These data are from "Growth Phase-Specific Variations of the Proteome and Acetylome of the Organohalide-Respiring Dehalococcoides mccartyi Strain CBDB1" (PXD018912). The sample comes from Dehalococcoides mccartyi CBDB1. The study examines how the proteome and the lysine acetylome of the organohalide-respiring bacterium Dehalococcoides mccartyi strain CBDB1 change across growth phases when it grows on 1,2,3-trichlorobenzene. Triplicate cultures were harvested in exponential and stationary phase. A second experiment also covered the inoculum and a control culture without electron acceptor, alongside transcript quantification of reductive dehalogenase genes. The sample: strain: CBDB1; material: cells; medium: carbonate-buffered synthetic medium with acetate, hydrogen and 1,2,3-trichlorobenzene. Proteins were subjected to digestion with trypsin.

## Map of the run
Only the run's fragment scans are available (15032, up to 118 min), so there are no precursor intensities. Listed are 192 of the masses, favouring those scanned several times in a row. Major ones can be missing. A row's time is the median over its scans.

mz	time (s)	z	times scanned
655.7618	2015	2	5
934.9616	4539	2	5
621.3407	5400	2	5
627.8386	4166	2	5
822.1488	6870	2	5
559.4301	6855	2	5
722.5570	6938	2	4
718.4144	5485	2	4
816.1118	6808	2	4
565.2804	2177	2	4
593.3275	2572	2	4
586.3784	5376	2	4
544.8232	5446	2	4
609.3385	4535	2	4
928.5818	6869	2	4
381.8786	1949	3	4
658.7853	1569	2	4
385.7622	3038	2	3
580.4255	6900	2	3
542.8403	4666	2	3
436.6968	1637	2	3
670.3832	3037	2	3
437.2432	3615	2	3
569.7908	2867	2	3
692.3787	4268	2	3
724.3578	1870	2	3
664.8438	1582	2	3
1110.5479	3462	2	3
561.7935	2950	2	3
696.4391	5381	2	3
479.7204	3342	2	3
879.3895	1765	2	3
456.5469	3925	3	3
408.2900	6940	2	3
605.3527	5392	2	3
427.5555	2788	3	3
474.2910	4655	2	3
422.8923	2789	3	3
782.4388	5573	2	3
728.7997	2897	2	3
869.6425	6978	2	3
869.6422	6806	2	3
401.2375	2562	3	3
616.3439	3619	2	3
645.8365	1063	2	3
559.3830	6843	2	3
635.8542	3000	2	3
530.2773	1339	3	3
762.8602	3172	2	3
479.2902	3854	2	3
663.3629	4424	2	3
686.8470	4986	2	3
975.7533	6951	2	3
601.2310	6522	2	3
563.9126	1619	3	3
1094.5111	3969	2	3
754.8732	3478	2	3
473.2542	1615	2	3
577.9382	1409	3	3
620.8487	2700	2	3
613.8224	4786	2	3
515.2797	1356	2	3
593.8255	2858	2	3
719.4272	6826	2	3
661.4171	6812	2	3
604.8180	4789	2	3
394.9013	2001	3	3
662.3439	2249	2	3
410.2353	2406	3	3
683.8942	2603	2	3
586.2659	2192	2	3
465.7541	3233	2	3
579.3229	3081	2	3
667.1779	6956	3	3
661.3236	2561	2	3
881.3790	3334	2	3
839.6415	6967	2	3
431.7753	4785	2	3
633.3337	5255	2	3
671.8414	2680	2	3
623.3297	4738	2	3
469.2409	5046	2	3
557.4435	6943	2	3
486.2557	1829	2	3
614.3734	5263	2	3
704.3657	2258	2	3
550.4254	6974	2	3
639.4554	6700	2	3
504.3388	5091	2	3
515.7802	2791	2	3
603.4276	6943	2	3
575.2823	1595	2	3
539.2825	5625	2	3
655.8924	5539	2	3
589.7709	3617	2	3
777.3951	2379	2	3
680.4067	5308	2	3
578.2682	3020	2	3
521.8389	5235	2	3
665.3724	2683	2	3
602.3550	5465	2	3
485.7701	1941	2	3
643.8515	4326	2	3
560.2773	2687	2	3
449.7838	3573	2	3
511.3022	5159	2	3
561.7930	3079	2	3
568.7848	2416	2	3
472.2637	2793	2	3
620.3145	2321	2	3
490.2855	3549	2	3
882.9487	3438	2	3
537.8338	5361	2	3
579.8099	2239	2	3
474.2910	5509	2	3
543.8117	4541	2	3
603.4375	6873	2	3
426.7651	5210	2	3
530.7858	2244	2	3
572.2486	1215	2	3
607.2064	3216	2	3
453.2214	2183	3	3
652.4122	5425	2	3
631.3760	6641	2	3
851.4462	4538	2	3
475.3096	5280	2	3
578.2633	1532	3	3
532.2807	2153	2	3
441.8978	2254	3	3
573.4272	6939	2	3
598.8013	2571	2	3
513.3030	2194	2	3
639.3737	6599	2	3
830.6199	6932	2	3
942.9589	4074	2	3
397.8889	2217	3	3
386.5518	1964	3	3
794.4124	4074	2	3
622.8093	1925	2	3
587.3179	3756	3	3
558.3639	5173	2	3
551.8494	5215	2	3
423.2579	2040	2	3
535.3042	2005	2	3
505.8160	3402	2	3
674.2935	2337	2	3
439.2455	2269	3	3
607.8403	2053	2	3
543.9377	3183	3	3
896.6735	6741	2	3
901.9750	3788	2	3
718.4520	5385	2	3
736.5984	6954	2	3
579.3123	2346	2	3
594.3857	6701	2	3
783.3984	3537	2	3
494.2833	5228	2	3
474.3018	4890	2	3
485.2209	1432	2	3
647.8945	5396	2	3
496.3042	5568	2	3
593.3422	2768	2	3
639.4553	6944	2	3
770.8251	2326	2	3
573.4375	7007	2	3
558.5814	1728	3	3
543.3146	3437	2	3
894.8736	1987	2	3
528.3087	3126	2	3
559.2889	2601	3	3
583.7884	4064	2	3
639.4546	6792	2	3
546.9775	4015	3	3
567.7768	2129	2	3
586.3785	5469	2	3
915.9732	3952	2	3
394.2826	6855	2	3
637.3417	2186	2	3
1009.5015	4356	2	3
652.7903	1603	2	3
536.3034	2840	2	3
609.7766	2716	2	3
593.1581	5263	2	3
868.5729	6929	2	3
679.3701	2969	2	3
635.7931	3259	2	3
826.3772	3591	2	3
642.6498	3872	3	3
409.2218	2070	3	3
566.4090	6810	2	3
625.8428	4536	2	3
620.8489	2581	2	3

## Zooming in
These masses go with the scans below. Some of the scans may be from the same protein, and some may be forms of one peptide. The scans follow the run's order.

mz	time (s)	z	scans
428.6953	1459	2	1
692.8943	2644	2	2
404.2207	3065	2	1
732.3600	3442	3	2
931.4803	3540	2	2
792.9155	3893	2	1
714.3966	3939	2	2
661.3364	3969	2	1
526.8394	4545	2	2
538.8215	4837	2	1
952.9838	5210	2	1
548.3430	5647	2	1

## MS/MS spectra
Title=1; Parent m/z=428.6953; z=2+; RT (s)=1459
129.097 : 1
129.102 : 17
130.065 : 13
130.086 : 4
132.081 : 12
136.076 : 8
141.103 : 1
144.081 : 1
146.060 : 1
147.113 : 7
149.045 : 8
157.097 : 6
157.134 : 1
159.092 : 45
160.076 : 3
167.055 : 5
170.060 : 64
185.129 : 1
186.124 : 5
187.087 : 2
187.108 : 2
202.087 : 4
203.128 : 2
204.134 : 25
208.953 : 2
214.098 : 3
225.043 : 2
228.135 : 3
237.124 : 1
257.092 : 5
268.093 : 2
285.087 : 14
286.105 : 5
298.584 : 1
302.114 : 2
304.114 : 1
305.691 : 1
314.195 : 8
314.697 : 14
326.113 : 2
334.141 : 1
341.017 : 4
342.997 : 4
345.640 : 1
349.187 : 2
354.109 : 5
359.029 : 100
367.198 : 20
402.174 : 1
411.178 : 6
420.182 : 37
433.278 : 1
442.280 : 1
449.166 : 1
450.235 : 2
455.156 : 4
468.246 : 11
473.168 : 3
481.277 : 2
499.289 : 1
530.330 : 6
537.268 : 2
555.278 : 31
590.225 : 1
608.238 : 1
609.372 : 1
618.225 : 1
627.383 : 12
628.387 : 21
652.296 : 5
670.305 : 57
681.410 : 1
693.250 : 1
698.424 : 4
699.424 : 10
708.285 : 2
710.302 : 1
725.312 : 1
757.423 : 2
Fragment annotation:
147.113 → y1
204.134 → y2
367.198 → y3
468.246 → y4
555.278 → y5
670.305 → y6
302.114 → b2
129.102 → y1-H2O
130.086 → y1-NH3
186.124 → y2-H2O
187.108 → y2-NH3
349.187 → y3-H2O
450.235 → y4-H2O
537.268 → y5-H2O
652.296 → y6-H2O
420.182 → precursor-NH3^2+
286.105 → DST-H2O internal
304.114 → DST internal
136.076 → Y immonium
159.092 → W immonium
Likeliest peptide: WDSTYGK
Confidence in the match: 0.99
From: Glyceraldehyde-3-phosphate dehydrogenase, typeI (gap, A0A916NUN6)

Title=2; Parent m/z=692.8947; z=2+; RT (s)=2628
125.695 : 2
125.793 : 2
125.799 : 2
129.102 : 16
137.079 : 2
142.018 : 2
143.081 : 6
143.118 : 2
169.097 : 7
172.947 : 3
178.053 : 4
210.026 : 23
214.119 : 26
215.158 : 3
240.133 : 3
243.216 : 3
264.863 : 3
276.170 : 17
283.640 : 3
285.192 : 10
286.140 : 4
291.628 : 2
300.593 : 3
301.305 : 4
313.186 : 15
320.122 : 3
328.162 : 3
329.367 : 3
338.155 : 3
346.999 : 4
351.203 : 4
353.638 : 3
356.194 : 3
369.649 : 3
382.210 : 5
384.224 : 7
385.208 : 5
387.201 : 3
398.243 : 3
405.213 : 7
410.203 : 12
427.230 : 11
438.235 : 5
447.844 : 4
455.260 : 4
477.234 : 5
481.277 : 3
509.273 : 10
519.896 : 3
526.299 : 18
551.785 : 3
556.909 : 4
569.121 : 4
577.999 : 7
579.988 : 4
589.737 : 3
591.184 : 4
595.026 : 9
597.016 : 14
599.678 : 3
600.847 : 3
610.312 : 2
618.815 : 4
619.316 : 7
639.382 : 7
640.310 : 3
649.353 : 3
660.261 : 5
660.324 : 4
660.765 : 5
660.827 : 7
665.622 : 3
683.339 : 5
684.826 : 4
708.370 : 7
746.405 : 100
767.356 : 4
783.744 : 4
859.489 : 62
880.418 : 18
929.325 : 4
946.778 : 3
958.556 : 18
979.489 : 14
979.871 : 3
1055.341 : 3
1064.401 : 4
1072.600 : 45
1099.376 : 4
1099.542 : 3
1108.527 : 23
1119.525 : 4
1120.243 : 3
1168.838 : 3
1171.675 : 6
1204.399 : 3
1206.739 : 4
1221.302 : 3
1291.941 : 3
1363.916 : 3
Fragment annotation:
649.353 → y7
746.405 → y8
859.489 → y9
958.556 → y10
1072.600 → y11
1171.675 → y12
143.081 → b2
214.119 → b3
313.186 → b4
427.230 → b5
526.299 → b6
639.382 → b7
129.102 → y1-H2O
410.203 → b5-NH3
509.273 → b6-NH3
285.192 → a4
356.194 → AAVN internal
384.224 → AVNV internal
Likeliest peptide: AAAVNVIPTTTGAAK
Confidence in the match: 0.99
From: Glyceraldehyde-3-phosphate dehydrogenase, typeI (gap, A0A916NUN6)

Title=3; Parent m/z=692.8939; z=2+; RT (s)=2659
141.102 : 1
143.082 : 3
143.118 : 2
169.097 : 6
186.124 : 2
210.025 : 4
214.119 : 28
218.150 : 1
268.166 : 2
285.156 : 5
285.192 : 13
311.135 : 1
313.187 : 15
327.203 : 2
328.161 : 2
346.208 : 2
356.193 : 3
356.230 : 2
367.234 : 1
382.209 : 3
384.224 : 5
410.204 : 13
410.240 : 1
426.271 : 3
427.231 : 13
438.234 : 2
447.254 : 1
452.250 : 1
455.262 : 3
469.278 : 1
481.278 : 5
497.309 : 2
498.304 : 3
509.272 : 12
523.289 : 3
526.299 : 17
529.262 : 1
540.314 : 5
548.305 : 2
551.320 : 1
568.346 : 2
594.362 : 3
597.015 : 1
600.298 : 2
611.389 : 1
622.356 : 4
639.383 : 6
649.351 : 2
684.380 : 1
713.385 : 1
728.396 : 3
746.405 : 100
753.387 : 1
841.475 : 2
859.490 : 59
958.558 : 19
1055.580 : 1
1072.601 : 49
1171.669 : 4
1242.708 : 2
The same precursor as scan 2. Shared peaks include that scan's b6, b7, y7, y8, y9, y10, y11 and y12.
Fragment annotation:
218.150 → y2
346.208 → y4
447.254 → y5
548.305 → y6
649.351 → y7
746.405 → y8
859.490 → y9
958.558 → y10
1072.601 → y11
1171.669 → y12
1242.708 → y13
143.082 → b2
214.119 → b3
313.187 → b4
427.231 → b5
526.299 → b6
639.383 → b7
728.396 → y8-H2O
841.475 → y9-H2O
1055.580 → y11-NH3
410.204 → b5-NH3
509.272 → b6-NH3
622.356 → b7-NH3
186.124 → a3
285.192 → a4
498.304 → a6
611.389 → a7
684.380 → precursor-NH3^2+
285.156 → AVN internal
327.203 → NVI internal
356.193 → AAVN internal
384.224 → AVNV internal
426.271 → VNVI internal
529.262 → PTTTGA internal
Likeliest peptide: AAAVNVIPTTTGAAK
Confidence in the match: 0.99
From: Glyceraldehyde-3-phosphate dehydrogenase, typeI (gap, A0A916NUN6)

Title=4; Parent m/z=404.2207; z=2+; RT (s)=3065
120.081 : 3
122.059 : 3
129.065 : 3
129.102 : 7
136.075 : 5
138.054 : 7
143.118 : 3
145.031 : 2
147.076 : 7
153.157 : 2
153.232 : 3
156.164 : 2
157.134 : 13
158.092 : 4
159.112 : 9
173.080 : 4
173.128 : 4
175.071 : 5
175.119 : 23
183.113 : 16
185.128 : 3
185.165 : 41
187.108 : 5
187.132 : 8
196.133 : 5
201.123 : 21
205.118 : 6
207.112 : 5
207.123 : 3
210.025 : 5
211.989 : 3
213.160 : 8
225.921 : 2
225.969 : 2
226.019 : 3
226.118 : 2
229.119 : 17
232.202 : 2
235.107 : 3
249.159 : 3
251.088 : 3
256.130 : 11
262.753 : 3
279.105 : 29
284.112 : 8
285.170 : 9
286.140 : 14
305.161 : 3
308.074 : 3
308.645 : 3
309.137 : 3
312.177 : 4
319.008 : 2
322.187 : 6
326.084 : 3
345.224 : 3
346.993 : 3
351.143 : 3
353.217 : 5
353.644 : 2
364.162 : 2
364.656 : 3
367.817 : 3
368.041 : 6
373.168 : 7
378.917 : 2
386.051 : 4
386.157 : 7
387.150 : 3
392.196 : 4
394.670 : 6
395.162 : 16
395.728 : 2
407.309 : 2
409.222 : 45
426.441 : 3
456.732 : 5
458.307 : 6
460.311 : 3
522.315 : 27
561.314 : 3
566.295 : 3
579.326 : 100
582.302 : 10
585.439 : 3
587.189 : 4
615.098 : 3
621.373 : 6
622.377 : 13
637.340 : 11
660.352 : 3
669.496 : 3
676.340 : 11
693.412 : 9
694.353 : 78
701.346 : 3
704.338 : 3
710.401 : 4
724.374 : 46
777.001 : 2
Fragment annotation:
175.119 → y1
322.187 → y2
409.222 → y3
579.326 → y5
694.353 → y6
229.119 → b2
286.140 → b3
158.092 → y1-NH3
305.161 → y2-NH3
392.196 → y3-NH3
561.314 → y5-H2O
676.340 → y6-H2O
201.123 → a2
120.081 → F immonium
Likeliest peptide: LDGISFR
Confidence in the match: 0.95
From: Glyceraldehyde-3-phosphate dehydrogenase, typeI (gap, A0A916NUN6)

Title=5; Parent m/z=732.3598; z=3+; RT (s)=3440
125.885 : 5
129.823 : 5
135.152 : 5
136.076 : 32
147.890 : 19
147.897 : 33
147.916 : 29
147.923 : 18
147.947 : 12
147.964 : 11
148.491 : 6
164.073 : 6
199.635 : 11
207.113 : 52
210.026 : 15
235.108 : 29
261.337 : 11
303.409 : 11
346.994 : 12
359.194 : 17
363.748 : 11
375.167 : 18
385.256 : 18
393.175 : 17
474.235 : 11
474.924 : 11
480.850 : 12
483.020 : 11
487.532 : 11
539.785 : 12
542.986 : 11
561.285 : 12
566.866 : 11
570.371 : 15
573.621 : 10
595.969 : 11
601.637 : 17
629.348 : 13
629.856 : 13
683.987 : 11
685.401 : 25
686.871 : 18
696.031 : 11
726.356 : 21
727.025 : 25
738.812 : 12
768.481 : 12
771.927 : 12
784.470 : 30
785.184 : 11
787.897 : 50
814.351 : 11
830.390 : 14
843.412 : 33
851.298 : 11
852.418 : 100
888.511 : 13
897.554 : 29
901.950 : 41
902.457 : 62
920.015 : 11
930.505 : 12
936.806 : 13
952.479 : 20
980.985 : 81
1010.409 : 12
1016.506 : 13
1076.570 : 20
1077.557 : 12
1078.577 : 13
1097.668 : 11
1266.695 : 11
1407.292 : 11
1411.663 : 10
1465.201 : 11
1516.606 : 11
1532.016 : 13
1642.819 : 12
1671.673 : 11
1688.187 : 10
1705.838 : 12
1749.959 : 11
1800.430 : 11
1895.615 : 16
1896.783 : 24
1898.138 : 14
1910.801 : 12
Fragment annotation:
385.256 → y3
570.371 → y5
685.401 → y6
784.470 → y7
897.554 → y8
1097.668 → y10
629.348 → y11^2+
686.871 → y12^2+
787.897 → y14^2+
852.418 → y15^2+
901.950 → y16^2+
952.479 → y17^2+
980.985 → y18^2+
1016.506 → y19^2+
235.108 → b2
393.175 → b4
843.412 → y15-H2O^2+
375.167 → b4-H2O
474.235 → b5-H2O
207.113 → a2
726.356 → precursor-H2O^3+
136.076 → Y immonium
629.856 → y11^2+ M+1
902.457 → y16^2+ M+1
Likeliest peptide: YAGTVESDDC(cam)SIIVDGKPIR
Confidence in the match: 0.99
From: Glyceraldehyde-3-phosphate dehydrogenase, typeI (gap, A0A916NUN6)

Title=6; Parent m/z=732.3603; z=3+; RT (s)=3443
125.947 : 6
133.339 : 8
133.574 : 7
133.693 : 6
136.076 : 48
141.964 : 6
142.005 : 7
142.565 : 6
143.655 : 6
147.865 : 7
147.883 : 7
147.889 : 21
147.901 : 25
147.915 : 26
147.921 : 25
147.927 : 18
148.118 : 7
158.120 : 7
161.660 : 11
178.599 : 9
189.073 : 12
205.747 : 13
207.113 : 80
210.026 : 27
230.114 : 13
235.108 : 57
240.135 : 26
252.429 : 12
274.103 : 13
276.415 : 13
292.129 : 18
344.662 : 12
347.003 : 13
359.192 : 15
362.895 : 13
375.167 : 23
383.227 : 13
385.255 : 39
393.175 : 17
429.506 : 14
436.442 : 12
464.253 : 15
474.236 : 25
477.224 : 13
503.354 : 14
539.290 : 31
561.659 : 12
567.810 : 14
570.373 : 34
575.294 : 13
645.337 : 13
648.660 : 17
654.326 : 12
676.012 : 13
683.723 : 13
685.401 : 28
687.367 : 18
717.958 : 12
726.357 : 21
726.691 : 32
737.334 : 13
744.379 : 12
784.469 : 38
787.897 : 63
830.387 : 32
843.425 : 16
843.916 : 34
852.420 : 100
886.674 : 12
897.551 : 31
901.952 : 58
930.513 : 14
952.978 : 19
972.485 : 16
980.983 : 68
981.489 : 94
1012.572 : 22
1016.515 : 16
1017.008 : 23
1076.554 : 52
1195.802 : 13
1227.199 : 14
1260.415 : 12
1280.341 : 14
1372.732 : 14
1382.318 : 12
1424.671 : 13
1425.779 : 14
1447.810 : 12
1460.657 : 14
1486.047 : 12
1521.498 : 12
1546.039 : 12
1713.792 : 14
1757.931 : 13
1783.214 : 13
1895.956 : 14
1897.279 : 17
Same precursor as scan 5 and at about the same time. The peaks in common include that scan's y6, y7, y8, y14^2+, y15^2+, y16^2+, y18^2+ and y19^2+.
Fragment annotation:
385.255 → y3
570.373 → y5
685.401 → y6
784.469 → y7
897.551 → y8
1372.732 → y12
744.379 → y13^2+
787.897 → y14^2+
852.420 → y15^2+
901.952 → y16^2+
980.983 → y18^2+
654.326 → y18^3+
1016.515 → y19^2+
235.108 → b2
292.129 → b3
393.175 → b4
843.916 → y15-NH3^2+
972.485 → y18-NH3^2+
375.167 → b4-H2O
474.236 → b5-H2O
207.113 → a2
726.357 → precursor-H2O^3+
726.691 → precursor-NH3^3+
230.114 → AGT internal
136.076 → Y immonium
981.489 → y18^2+ M+1
1017.008 → y19^2+ M+1
Likeliest peptide: YAGTVESDDC(cam)SIIVDGKPIR
Confidence in the match: 0.99
From: Glyceraldehyde-3-phosphate dehydrogenase, typeI (gap, A0A916NUN6)

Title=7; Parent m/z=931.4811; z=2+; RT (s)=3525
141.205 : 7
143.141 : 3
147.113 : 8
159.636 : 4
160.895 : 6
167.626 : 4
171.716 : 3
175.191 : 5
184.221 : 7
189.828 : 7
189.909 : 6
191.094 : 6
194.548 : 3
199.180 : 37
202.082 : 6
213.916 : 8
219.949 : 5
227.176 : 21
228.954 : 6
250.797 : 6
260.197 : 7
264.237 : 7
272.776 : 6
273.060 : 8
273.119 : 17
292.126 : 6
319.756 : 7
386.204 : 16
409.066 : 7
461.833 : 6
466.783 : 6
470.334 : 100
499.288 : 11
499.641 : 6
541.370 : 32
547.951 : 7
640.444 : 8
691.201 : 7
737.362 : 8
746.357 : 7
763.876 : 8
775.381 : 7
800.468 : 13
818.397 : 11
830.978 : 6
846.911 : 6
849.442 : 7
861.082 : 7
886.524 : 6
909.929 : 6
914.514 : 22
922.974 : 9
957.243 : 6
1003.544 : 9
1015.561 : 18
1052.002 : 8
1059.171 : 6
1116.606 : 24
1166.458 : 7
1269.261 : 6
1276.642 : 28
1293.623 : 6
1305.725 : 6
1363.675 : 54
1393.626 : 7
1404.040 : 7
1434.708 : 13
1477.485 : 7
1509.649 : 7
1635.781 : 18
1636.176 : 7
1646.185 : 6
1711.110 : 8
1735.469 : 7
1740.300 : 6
Fragment annotation:
147.113 → y1
260.197 → y2
470.334 → y4
541.370 → y5
640.444 → y6
800.468 → y7
914.514 → y8
1015.561 → y9
1116.606 → y10
1276.642 → y11
1363.675 → y12
1434.708 → y13
1635.781 → y15
818.397 → y15^2+
227.176 → b2
499.288 → b5
746.357 → b7
199.180 → a2
922.974 → precursor-NH3^2+
202.082 → SN internal
273.119 → SNA internal
386.204 → ISNA internal
Likeliest peptide: IISNASC(cam)TTNC(cam)VAPLIK
Confidence in the match: 0.99
From: Glyceraldehyde-3-phosphate dehydrogenase, typeI (gap, A0A916NUN6)

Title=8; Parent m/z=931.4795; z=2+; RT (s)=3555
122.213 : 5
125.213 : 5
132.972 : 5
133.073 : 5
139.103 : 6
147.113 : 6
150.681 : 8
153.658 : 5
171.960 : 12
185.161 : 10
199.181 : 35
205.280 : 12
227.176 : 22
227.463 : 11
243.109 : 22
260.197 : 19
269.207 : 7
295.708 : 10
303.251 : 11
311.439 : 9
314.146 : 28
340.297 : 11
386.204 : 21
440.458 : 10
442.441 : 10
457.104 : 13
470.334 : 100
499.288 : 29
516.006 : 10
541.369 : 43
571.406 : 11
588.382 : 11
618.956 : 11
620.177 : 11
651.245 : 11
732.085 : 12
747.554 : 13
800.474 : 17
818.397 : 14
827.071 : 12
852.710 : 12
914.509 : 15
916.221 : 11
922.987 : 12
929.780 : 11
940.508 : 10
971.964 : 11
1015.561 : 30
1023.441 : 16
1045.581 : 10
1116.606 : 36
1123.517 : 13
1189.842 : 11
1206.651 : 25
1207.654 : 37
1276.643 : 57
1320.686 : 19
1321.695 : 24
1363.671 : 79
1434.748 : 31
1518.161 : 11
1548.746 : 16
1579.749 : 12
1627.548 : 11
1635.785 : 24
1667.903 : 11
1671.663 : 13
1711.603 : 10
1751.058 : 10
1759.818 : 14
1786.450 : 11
The same precursor as scan 7. The peaks in common include that scan's y7, y8, y9, y10, y11, y12, y15 and y15^2+.
Fragment annotation:
147.113 → y1
260.197 → y2
470.334 → y4
541.369 → y5
800.474 → y7
914.509 → y8
1015.561 → y9
1116.606 → y10
1276.643 → y11
1363.671 → y12
1548.746 → y14
1635.785 → y15
818.397 → y15^2+
227.176 → b2
499.288 → b5
199.181 → a2
386.204 → ISNA internal
Likeliest peptide: IISNASC(cam)TTNC(cam)VAPLIK
Confidence in the match: 0.99
From: Glyceraldehyde-3-phosphate dehydrogenase, typeI (gap, A0A916NUN6)

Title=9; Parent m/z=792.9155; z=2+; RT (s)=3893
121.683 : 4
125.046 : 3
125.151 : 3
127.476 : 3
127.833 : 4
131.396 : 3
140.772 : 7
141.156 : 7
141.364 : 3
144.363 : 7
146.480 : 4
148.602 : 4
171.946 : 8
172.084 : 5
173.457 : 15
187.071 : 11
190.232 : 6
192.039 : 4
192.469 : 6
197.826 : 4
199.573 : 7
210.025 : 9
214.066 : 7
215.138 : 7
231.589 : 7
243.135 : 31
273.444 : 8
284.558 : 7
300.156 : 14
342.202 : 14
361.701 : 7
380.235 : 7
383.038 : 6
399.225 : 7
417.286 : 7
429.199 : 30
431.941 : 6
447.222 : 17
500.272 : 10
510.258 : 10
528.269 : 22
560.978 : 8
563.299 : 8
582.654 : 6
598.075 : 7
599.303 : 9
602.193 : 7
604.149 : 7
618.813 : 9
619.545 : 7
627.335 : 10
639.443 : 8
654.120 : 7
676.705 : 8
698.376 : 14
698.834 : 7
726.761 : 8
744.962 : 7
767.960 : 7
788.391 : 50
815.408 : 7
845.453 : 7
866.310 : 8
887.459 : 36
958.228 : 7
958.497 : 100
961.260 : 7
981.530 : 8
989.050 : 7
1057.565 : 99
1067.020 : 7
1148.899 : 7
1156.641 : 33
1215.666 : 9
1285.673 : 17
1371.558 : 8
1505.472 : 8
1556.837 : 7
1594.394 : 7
Fragment annotation:
447.222 → y4
788.391 → y7
887.459 → y8
958.497 → y9
1057.565 → y10
1156.641 → y11
1285.673 → y12
187.071 → b2
300.156 → b3
429.199 → b4
528.269 → b5
627.335 → b6
698.376 → b7
510.258 → b5-H2O
500.272 → a5
215.138 → EL-CO internal
243.135 → EL internal
342.202 → LEV internal
399.225 → EVVA internal
Likeliest peptide: GELEVVAVNNLADNK
Confidence in the match: 0.99
From: a variant or close relative of Glyceraldehyde-3-phosphate dehydrogenase, typeI (gap, A0A916NUN6)

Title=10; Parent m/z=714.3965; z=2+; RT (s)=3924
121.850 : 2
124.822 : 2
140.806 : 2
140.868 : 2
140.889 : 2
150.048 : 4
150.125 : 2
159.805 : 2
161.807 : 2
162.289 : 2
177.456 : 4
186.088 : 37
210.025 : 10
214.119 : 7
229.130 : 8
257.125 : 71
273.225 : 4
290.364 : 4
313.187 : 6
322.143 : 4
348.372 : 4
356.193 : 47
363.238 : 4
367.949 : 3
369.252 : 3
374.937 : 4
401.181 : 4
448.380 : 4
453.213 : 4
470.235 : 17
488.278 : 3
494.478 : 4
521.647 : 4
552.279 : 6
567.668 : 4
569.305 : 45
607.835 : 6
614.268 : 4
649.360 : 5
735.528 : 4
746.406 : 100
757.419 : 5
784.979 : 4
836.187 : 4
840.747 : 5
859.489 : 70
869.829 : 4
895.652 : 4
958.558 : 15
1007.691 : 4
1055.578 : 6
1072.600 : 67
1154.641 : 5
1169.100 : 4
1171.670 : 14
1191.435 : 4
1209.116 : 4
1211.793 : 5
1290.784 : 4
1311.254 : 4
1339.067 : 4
Against scan 2, this peptide measures about 43.00 Da heavier. The peaks in common include that scan's y8, y9, y10, y11 and y12. Shifted by that mass: that scan's b2 to 186.088, b3 to 257.125, b4 to 356.193, b5 to 470.235, b6 to 569.305.
Fragment annotation:
746.406 → y8
859.489 → y9
958.558 → y10
1072.600 → y11
1171.670 → y12
186.088 → b2
257.125 → b3
356.193 → b4
470.235 → b5
569.305 → b6
1055.578 → y11-NH3
1154.641 → y12-NH3
453.213 → b5-NH3
552.279 → b6-NH3
229.130 → a3
214.119 → VN internal
313.187 → VNV internal
Likeliest peptide: (carb)-AAAVNVIPTTTGAAK
Confidence in the match: 0.85
From: Glyceraldehyde-3-phosphate dehydrogenase, typeI (gap, A0A916NUN6)

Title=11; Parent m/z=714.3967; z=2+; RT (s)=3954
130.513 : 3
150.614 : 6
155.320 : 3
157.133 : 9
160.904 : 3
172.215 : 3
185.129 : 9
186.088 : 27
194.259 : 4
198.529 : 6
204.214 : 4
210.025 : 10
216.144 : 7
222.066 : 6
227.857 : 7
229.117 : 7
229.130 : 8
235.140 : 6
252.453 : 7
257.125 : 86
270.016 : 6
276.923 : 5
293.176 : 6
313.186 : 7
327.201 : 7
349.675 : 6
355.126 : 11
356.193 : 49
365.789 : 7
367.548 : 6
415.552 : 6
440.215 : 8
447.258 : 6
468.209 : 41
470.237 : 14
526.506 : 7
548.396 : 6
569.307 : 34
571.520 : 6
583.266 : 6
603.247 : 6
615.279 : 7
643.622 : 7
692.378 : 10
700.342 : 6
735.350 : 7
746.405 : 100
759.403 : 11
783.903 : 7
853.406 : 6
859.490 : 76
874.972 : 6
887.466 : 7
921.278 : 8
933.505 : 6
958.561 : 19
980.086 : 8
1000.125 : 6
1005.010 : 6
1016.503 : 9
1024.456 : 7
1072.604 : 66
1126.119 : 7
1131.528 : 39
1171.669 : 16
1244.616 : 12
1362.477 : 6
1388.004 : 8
The same precursor as scan 10. The peaks in common include scan 10's b4, b5, b6, y8, y9, y10, y11 and y12.
Fragment annotation:
447.258 → y5
746.405 → y8
859.490 → y9
958.561 → y10
1072.604 → y11
1171.669 → y12
186.088 → b2
257.125 → b3
356.193 → b4
470.237 → b5
569.307 → b6
229.130 → a3
313.186 → VNV internal
327.201 → NVI internal
Likeliest peptide: (carb)-AAAVNVIPTTTGAAK
Confidence in the match: 0.90
From: Glyceraldehyde-3-phosphate dehydrogenase, typeI (gap, A0A916NUN6)

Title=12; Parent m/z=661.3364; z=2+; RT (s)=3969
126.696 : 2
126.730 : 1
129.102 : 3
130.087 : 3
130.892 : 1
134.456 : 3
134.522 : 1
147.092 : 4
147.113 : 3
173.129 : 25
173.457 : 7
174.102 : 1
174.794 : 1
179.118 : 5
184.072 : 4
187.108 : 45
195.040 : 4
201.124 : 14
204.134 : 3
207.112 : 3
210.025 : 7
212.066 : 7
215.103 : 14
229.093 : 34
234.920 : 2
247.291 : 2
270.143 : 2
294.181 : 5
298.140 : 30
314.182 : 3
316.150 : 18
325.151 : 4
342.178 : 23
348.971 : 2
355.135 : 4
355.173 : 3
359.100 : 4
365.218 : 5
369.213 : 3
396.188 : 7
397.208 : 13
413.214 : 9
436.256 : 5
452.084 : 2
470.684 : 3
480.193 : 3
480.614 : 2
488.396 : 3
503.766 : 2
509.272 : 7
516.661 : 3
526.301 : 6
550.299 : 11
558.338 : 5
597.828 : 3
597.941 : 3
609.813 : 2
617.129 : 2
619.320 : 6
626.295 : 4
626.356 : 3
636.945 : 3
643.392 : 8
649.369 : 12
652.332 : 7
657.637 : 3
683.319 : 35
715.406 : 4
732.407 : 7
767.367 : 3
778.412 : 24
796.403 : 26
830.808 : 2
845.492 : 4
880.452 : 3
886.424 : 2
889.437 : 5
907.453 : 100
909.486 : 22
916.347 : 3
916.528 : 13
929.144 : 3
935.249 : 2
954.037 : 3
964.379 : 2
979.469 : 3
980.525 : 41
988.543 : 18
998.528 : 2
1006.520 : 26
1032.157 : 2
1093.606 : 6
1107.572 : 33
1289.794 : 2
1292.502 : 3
Fragment annotation:
147.113 → y1
294.181 → y2
365.218 → y3
436.256 → y4
550.299 → y5
649.369 → y6
778.412 → y7
907.453 → y8
1006.520 → y9
503.766 → y9^2+
1107.572 → y10
215.103 → b2
316.150 → b3
886.424 → b8
129.102 → y1-H2O
130.087 → y1-NH3
889.437 → y8-H2O
298.140 → b3-H2O
397.208 → b4-H2O
187.108 → a2
652.332 → precursor-H2O^2+
173.129 → VT-CO internal
201.124 → VT internal
Likeliest peptide: DVTVEEVNAAFK
Confidence in the match: 0.99
From: Glyceraldehyde-3-phosphate dehydrogenase, typeI (gap, A0A916NUN6)
Probable co-eluting peptide: NNIALIGFM(ox)GAGK (2+, m/z 661.35): y2 204.134, b2 229.093, b3 342.178, b4 413.214, b5 526.301, y6 626.295, y7 683.319, y8 796.403, y9 909.486, y10 980.525, y11 1093.606

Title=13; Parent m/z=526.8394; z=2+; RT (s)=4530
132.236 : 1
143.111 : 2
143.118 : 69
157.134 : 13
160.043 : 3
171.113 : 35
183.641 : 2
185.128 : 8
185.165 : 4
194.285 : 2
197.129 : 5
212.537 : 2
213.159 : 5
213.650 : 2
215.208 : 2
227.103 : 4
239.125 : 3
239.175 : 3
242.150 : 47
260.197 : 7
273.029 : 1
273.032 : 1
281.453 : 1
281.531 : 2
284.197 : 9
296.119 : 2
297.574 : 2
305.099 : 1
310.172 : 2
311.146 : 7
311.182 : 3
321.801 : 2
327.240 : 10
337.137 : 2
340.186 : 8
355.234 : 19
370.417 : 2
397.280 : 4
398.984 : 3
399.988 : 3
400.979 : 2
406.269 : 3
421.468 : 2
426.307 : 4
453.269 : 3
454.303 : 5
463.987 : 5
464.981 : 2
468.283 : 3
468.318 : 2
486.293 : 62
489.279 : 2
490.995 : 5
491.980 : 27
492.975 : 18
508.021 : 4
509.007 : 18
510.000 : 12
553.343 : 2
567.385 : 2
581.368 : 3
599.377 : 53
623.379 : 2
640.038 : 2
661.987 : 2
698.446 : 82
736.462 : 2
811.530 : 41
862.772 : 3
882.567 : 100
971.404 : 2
Fragment annotation:
260.197 → y2
486.293 → y4
599.377 → y5
698.446 → y6
811.530 → y7
406.269 → y7^2+
882.567 → y8
171.113 → b2
242.150 → b3
355.234 → b4
454.303 → b5
567.385 → b6
468.283 → y4-H2O
581.368 → y5-H2O
143.118 → a2
327.240 → a4
426.307 → a5
157.134 → AL-CO internal
185.128 → AL internal
185.165 → LV-CO internal
213.159 → LV internal
227.103 → PE internal
284.197 → VAL internal
340.186 → LPE internal
397.280 → ALVL internal
453.269 → LPEL internal
Likeliest peptide: AVALVLPELK
Confidence in the match: 0.99
From: Glyceraldehyde-3-phosphate dehydrogenase, typeI (gap, A0A916NUN6)

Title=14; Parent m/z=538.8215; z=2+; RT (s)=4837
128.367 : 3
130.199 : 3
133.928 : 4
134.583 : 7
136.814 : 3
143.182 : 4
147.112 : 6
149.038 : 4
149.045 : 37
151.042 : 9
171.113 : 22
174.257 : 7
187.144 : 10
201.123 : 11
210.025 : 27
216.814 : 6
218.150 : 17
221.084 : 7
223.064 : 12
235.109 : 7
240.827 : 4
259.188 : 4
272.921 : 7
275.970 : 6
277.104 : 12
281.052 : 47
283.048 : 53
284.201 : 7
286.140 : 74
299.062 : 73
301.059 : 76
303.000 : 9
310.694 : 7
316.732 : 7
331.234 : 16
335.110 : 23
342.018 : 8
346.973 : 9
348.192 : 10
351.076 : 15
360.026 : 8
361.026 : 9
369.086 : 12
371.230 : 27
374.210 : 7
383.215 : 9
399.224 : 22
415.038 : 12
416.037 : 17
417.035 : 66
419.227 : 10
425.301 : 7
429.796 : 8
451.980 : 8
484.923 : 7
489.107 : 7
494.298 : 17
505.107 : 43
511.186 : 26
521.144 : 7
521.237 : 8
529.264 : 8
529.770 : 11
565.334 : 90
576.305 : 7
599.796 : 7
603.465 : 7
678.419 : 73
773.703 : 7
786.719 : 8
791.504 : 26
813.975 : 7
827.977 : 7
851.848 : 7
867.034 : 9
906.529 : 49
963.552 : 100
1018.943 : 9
Fragment annotation:
147.112 → y1
218.150 → y2
331.234 → y3
494.298 → y4
565.334 → y5
678.419 → y6
791.504 → y7
906.529 → y8
963.552 → y9
171.113 → b2
286.140 → b3
399.224 → b4
201.123 → y2-NH3
371.230 → a4
348.192 → IAY internal
419.227 → AYIA internal
Likeliest peptide: LGDLIAYIAK
Confidence in the match: 0.99
From: Glyceraldehyde-3-phosphate dehydrogenase, typeI (gap, A0A916NUN6)

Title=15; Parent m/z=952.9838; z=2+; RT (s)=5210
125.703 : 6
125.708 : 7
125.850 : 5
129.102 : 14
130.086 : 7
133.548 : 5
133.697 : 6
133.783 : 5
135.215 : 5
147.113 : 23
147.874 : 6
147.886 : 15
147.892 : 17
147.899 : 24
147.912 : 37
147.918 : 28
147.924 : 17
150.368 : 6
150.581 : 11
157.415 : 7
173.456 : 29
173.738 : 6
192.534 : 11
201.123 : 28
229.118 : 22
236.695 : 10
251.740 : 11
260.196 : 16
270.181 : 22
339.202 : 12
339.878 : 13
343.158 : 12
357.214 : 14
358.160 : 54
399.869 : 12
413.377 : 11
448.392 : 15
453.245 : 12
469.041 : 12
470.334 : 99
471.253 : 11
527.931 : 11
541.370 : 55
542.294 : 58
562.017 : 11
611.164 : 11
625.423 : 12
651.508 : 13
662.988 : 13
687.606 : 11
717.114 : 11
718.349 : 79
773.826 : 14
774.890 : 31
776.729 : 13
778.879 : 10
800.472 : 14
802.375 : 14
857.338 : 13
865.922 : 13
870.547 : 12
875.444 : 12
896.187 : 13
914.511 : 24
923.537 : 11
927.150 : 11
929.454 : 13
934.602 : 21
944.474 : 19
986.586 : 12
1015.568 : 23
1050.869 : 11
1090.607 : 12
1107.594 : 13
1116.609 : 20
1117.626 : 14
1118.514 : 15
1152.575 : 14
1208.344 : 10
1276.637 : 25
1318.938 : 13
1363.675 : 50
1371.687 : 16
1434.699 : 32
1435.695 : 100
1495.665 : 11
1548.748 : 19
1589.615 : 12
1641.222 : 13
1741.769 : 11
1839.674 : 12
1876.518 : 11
Relative to scan 7, this peptide measures about 43.01 Da heavier. Shared peaks include scan 7's y5, y7, y8, y9, y10, y11, y12 and y13. Shifted by that mass: scan 7's b2 to 270.181, b5 to 542.294.
Fragment annotation:
147.113 → y1
260.196 → y2
470.334 → y4
541.370 → y5
800.472 → y7
914.511 → y8
1015.568 → y9
1116.609 → y10
1276.637 → y11
1363.675 → y12
1434.699 → y13
1548.748 → y14
270.181 → b2
357.214 → b3
471.253 → b4
542.294 → b5
130.086 → y1-NH3
865.922 → y16-H2O^2+
339.202 → b3-H2O
453.245 → b4-H2O
129.102 → a1
944.474 → precursor-NH3^2+
Likeliest peptide: (carb)-IISNASC(cam)TTNC(cam)VAPLIK
Confidence in the match: 0.85
From: Glyceraldehyde-3-phosphate dehydrogenase, typeI (gap, A0A916NUN6)

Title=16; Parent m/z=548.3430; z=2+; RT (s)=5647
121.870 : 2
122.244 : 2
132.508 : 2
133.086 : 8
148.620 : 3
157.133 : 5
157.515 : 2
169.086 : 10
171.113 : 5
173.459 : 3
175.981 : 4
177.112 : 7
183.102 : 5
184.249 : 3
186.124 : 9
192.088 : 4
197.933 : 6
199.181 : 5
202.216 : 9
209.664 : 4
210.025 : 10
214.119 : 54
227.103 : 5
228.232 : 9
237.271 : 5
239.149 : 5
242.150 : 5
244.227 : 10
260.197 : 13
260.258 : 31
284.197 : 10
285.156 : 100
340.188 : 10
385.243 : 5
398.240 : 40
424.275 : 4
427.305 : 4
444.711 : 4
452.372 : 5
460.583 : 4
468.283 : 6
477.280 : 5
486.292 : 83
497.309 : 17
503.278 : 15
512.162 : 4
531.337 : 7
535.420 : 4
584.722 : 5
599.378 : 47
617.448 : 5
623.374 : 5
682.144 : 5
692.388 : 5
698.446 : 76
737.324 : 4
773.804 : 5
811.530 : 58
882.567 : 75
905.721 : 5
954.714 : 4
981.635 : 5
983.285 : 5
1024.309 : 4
Relative to scan 13, this peptide measures about 43.01 Da heavier. Recurring here: that scan's y2, y4, y5, y6, y7 and y8. Shifted by that mass: that scan's b2 to 214.119, b3 to 285.156, b4 to 398.240, b5 to 497.309.
Fragment annotation:
260.197 → y2
486.292 → y4
599.378 → y5
698.446 → y6
811.530 → y7
882.567 → y8
981.635 → y9
214.119 → b2
285.156 → b3
398.240 → b4
497.309 → b5
468.283 → y4-H2O
186.124 → a2
171.113 → VA internal
227.103 → PE internal
284.197 → VAL internal
340.188 → LPE internal
Likeliest peptide: (carb)-AVALVLPELK
Confidence in the match: 0.90
From: Glyceraldehyde-3-phosphate dehydrogenase, typeI (gap, A0A916NUN6)

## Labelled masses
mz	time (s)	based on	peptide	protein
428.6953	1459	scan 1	WDSTYGK	gap
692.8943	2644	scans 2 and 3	AAAVNVIPTTTGAAK	gap
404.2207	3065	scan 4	LDGISFR	gap
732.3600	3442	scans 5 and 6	YAGTVESDDC(cam)SIIVDGKPIR	gap
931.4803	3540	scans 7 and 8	IISNASC(cam)TTNC(cam)VAPLIK	gap
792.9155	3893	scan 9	GELEVVAVNNLADNK	a variant or close relative of gap
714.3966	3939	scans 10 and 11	(carb)-AAAVNVIPTTTGAAK	gap
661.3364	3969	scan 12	DVTVEEVNAAFK	gap
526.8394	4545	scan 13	AVALVLPELK	gap
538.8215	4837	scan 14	LGDLIAYIAK	gap
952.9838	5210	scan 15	(carb)-IISNASC(cam)TTNC(cam)VAPLIK	gap
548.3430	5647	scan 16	(carb)-AVALVLPELK	gap

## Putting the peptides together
- Scans 1, 2, 3, 4, 5, 6, 7, 8, 9, 10, 11, 12, 13, 14, 15 and 16: 9 peptides of Glyceraldehyde-3-phosphate dehydrogenase, typeI (gap, A0A916NUN6) or of its close relatives.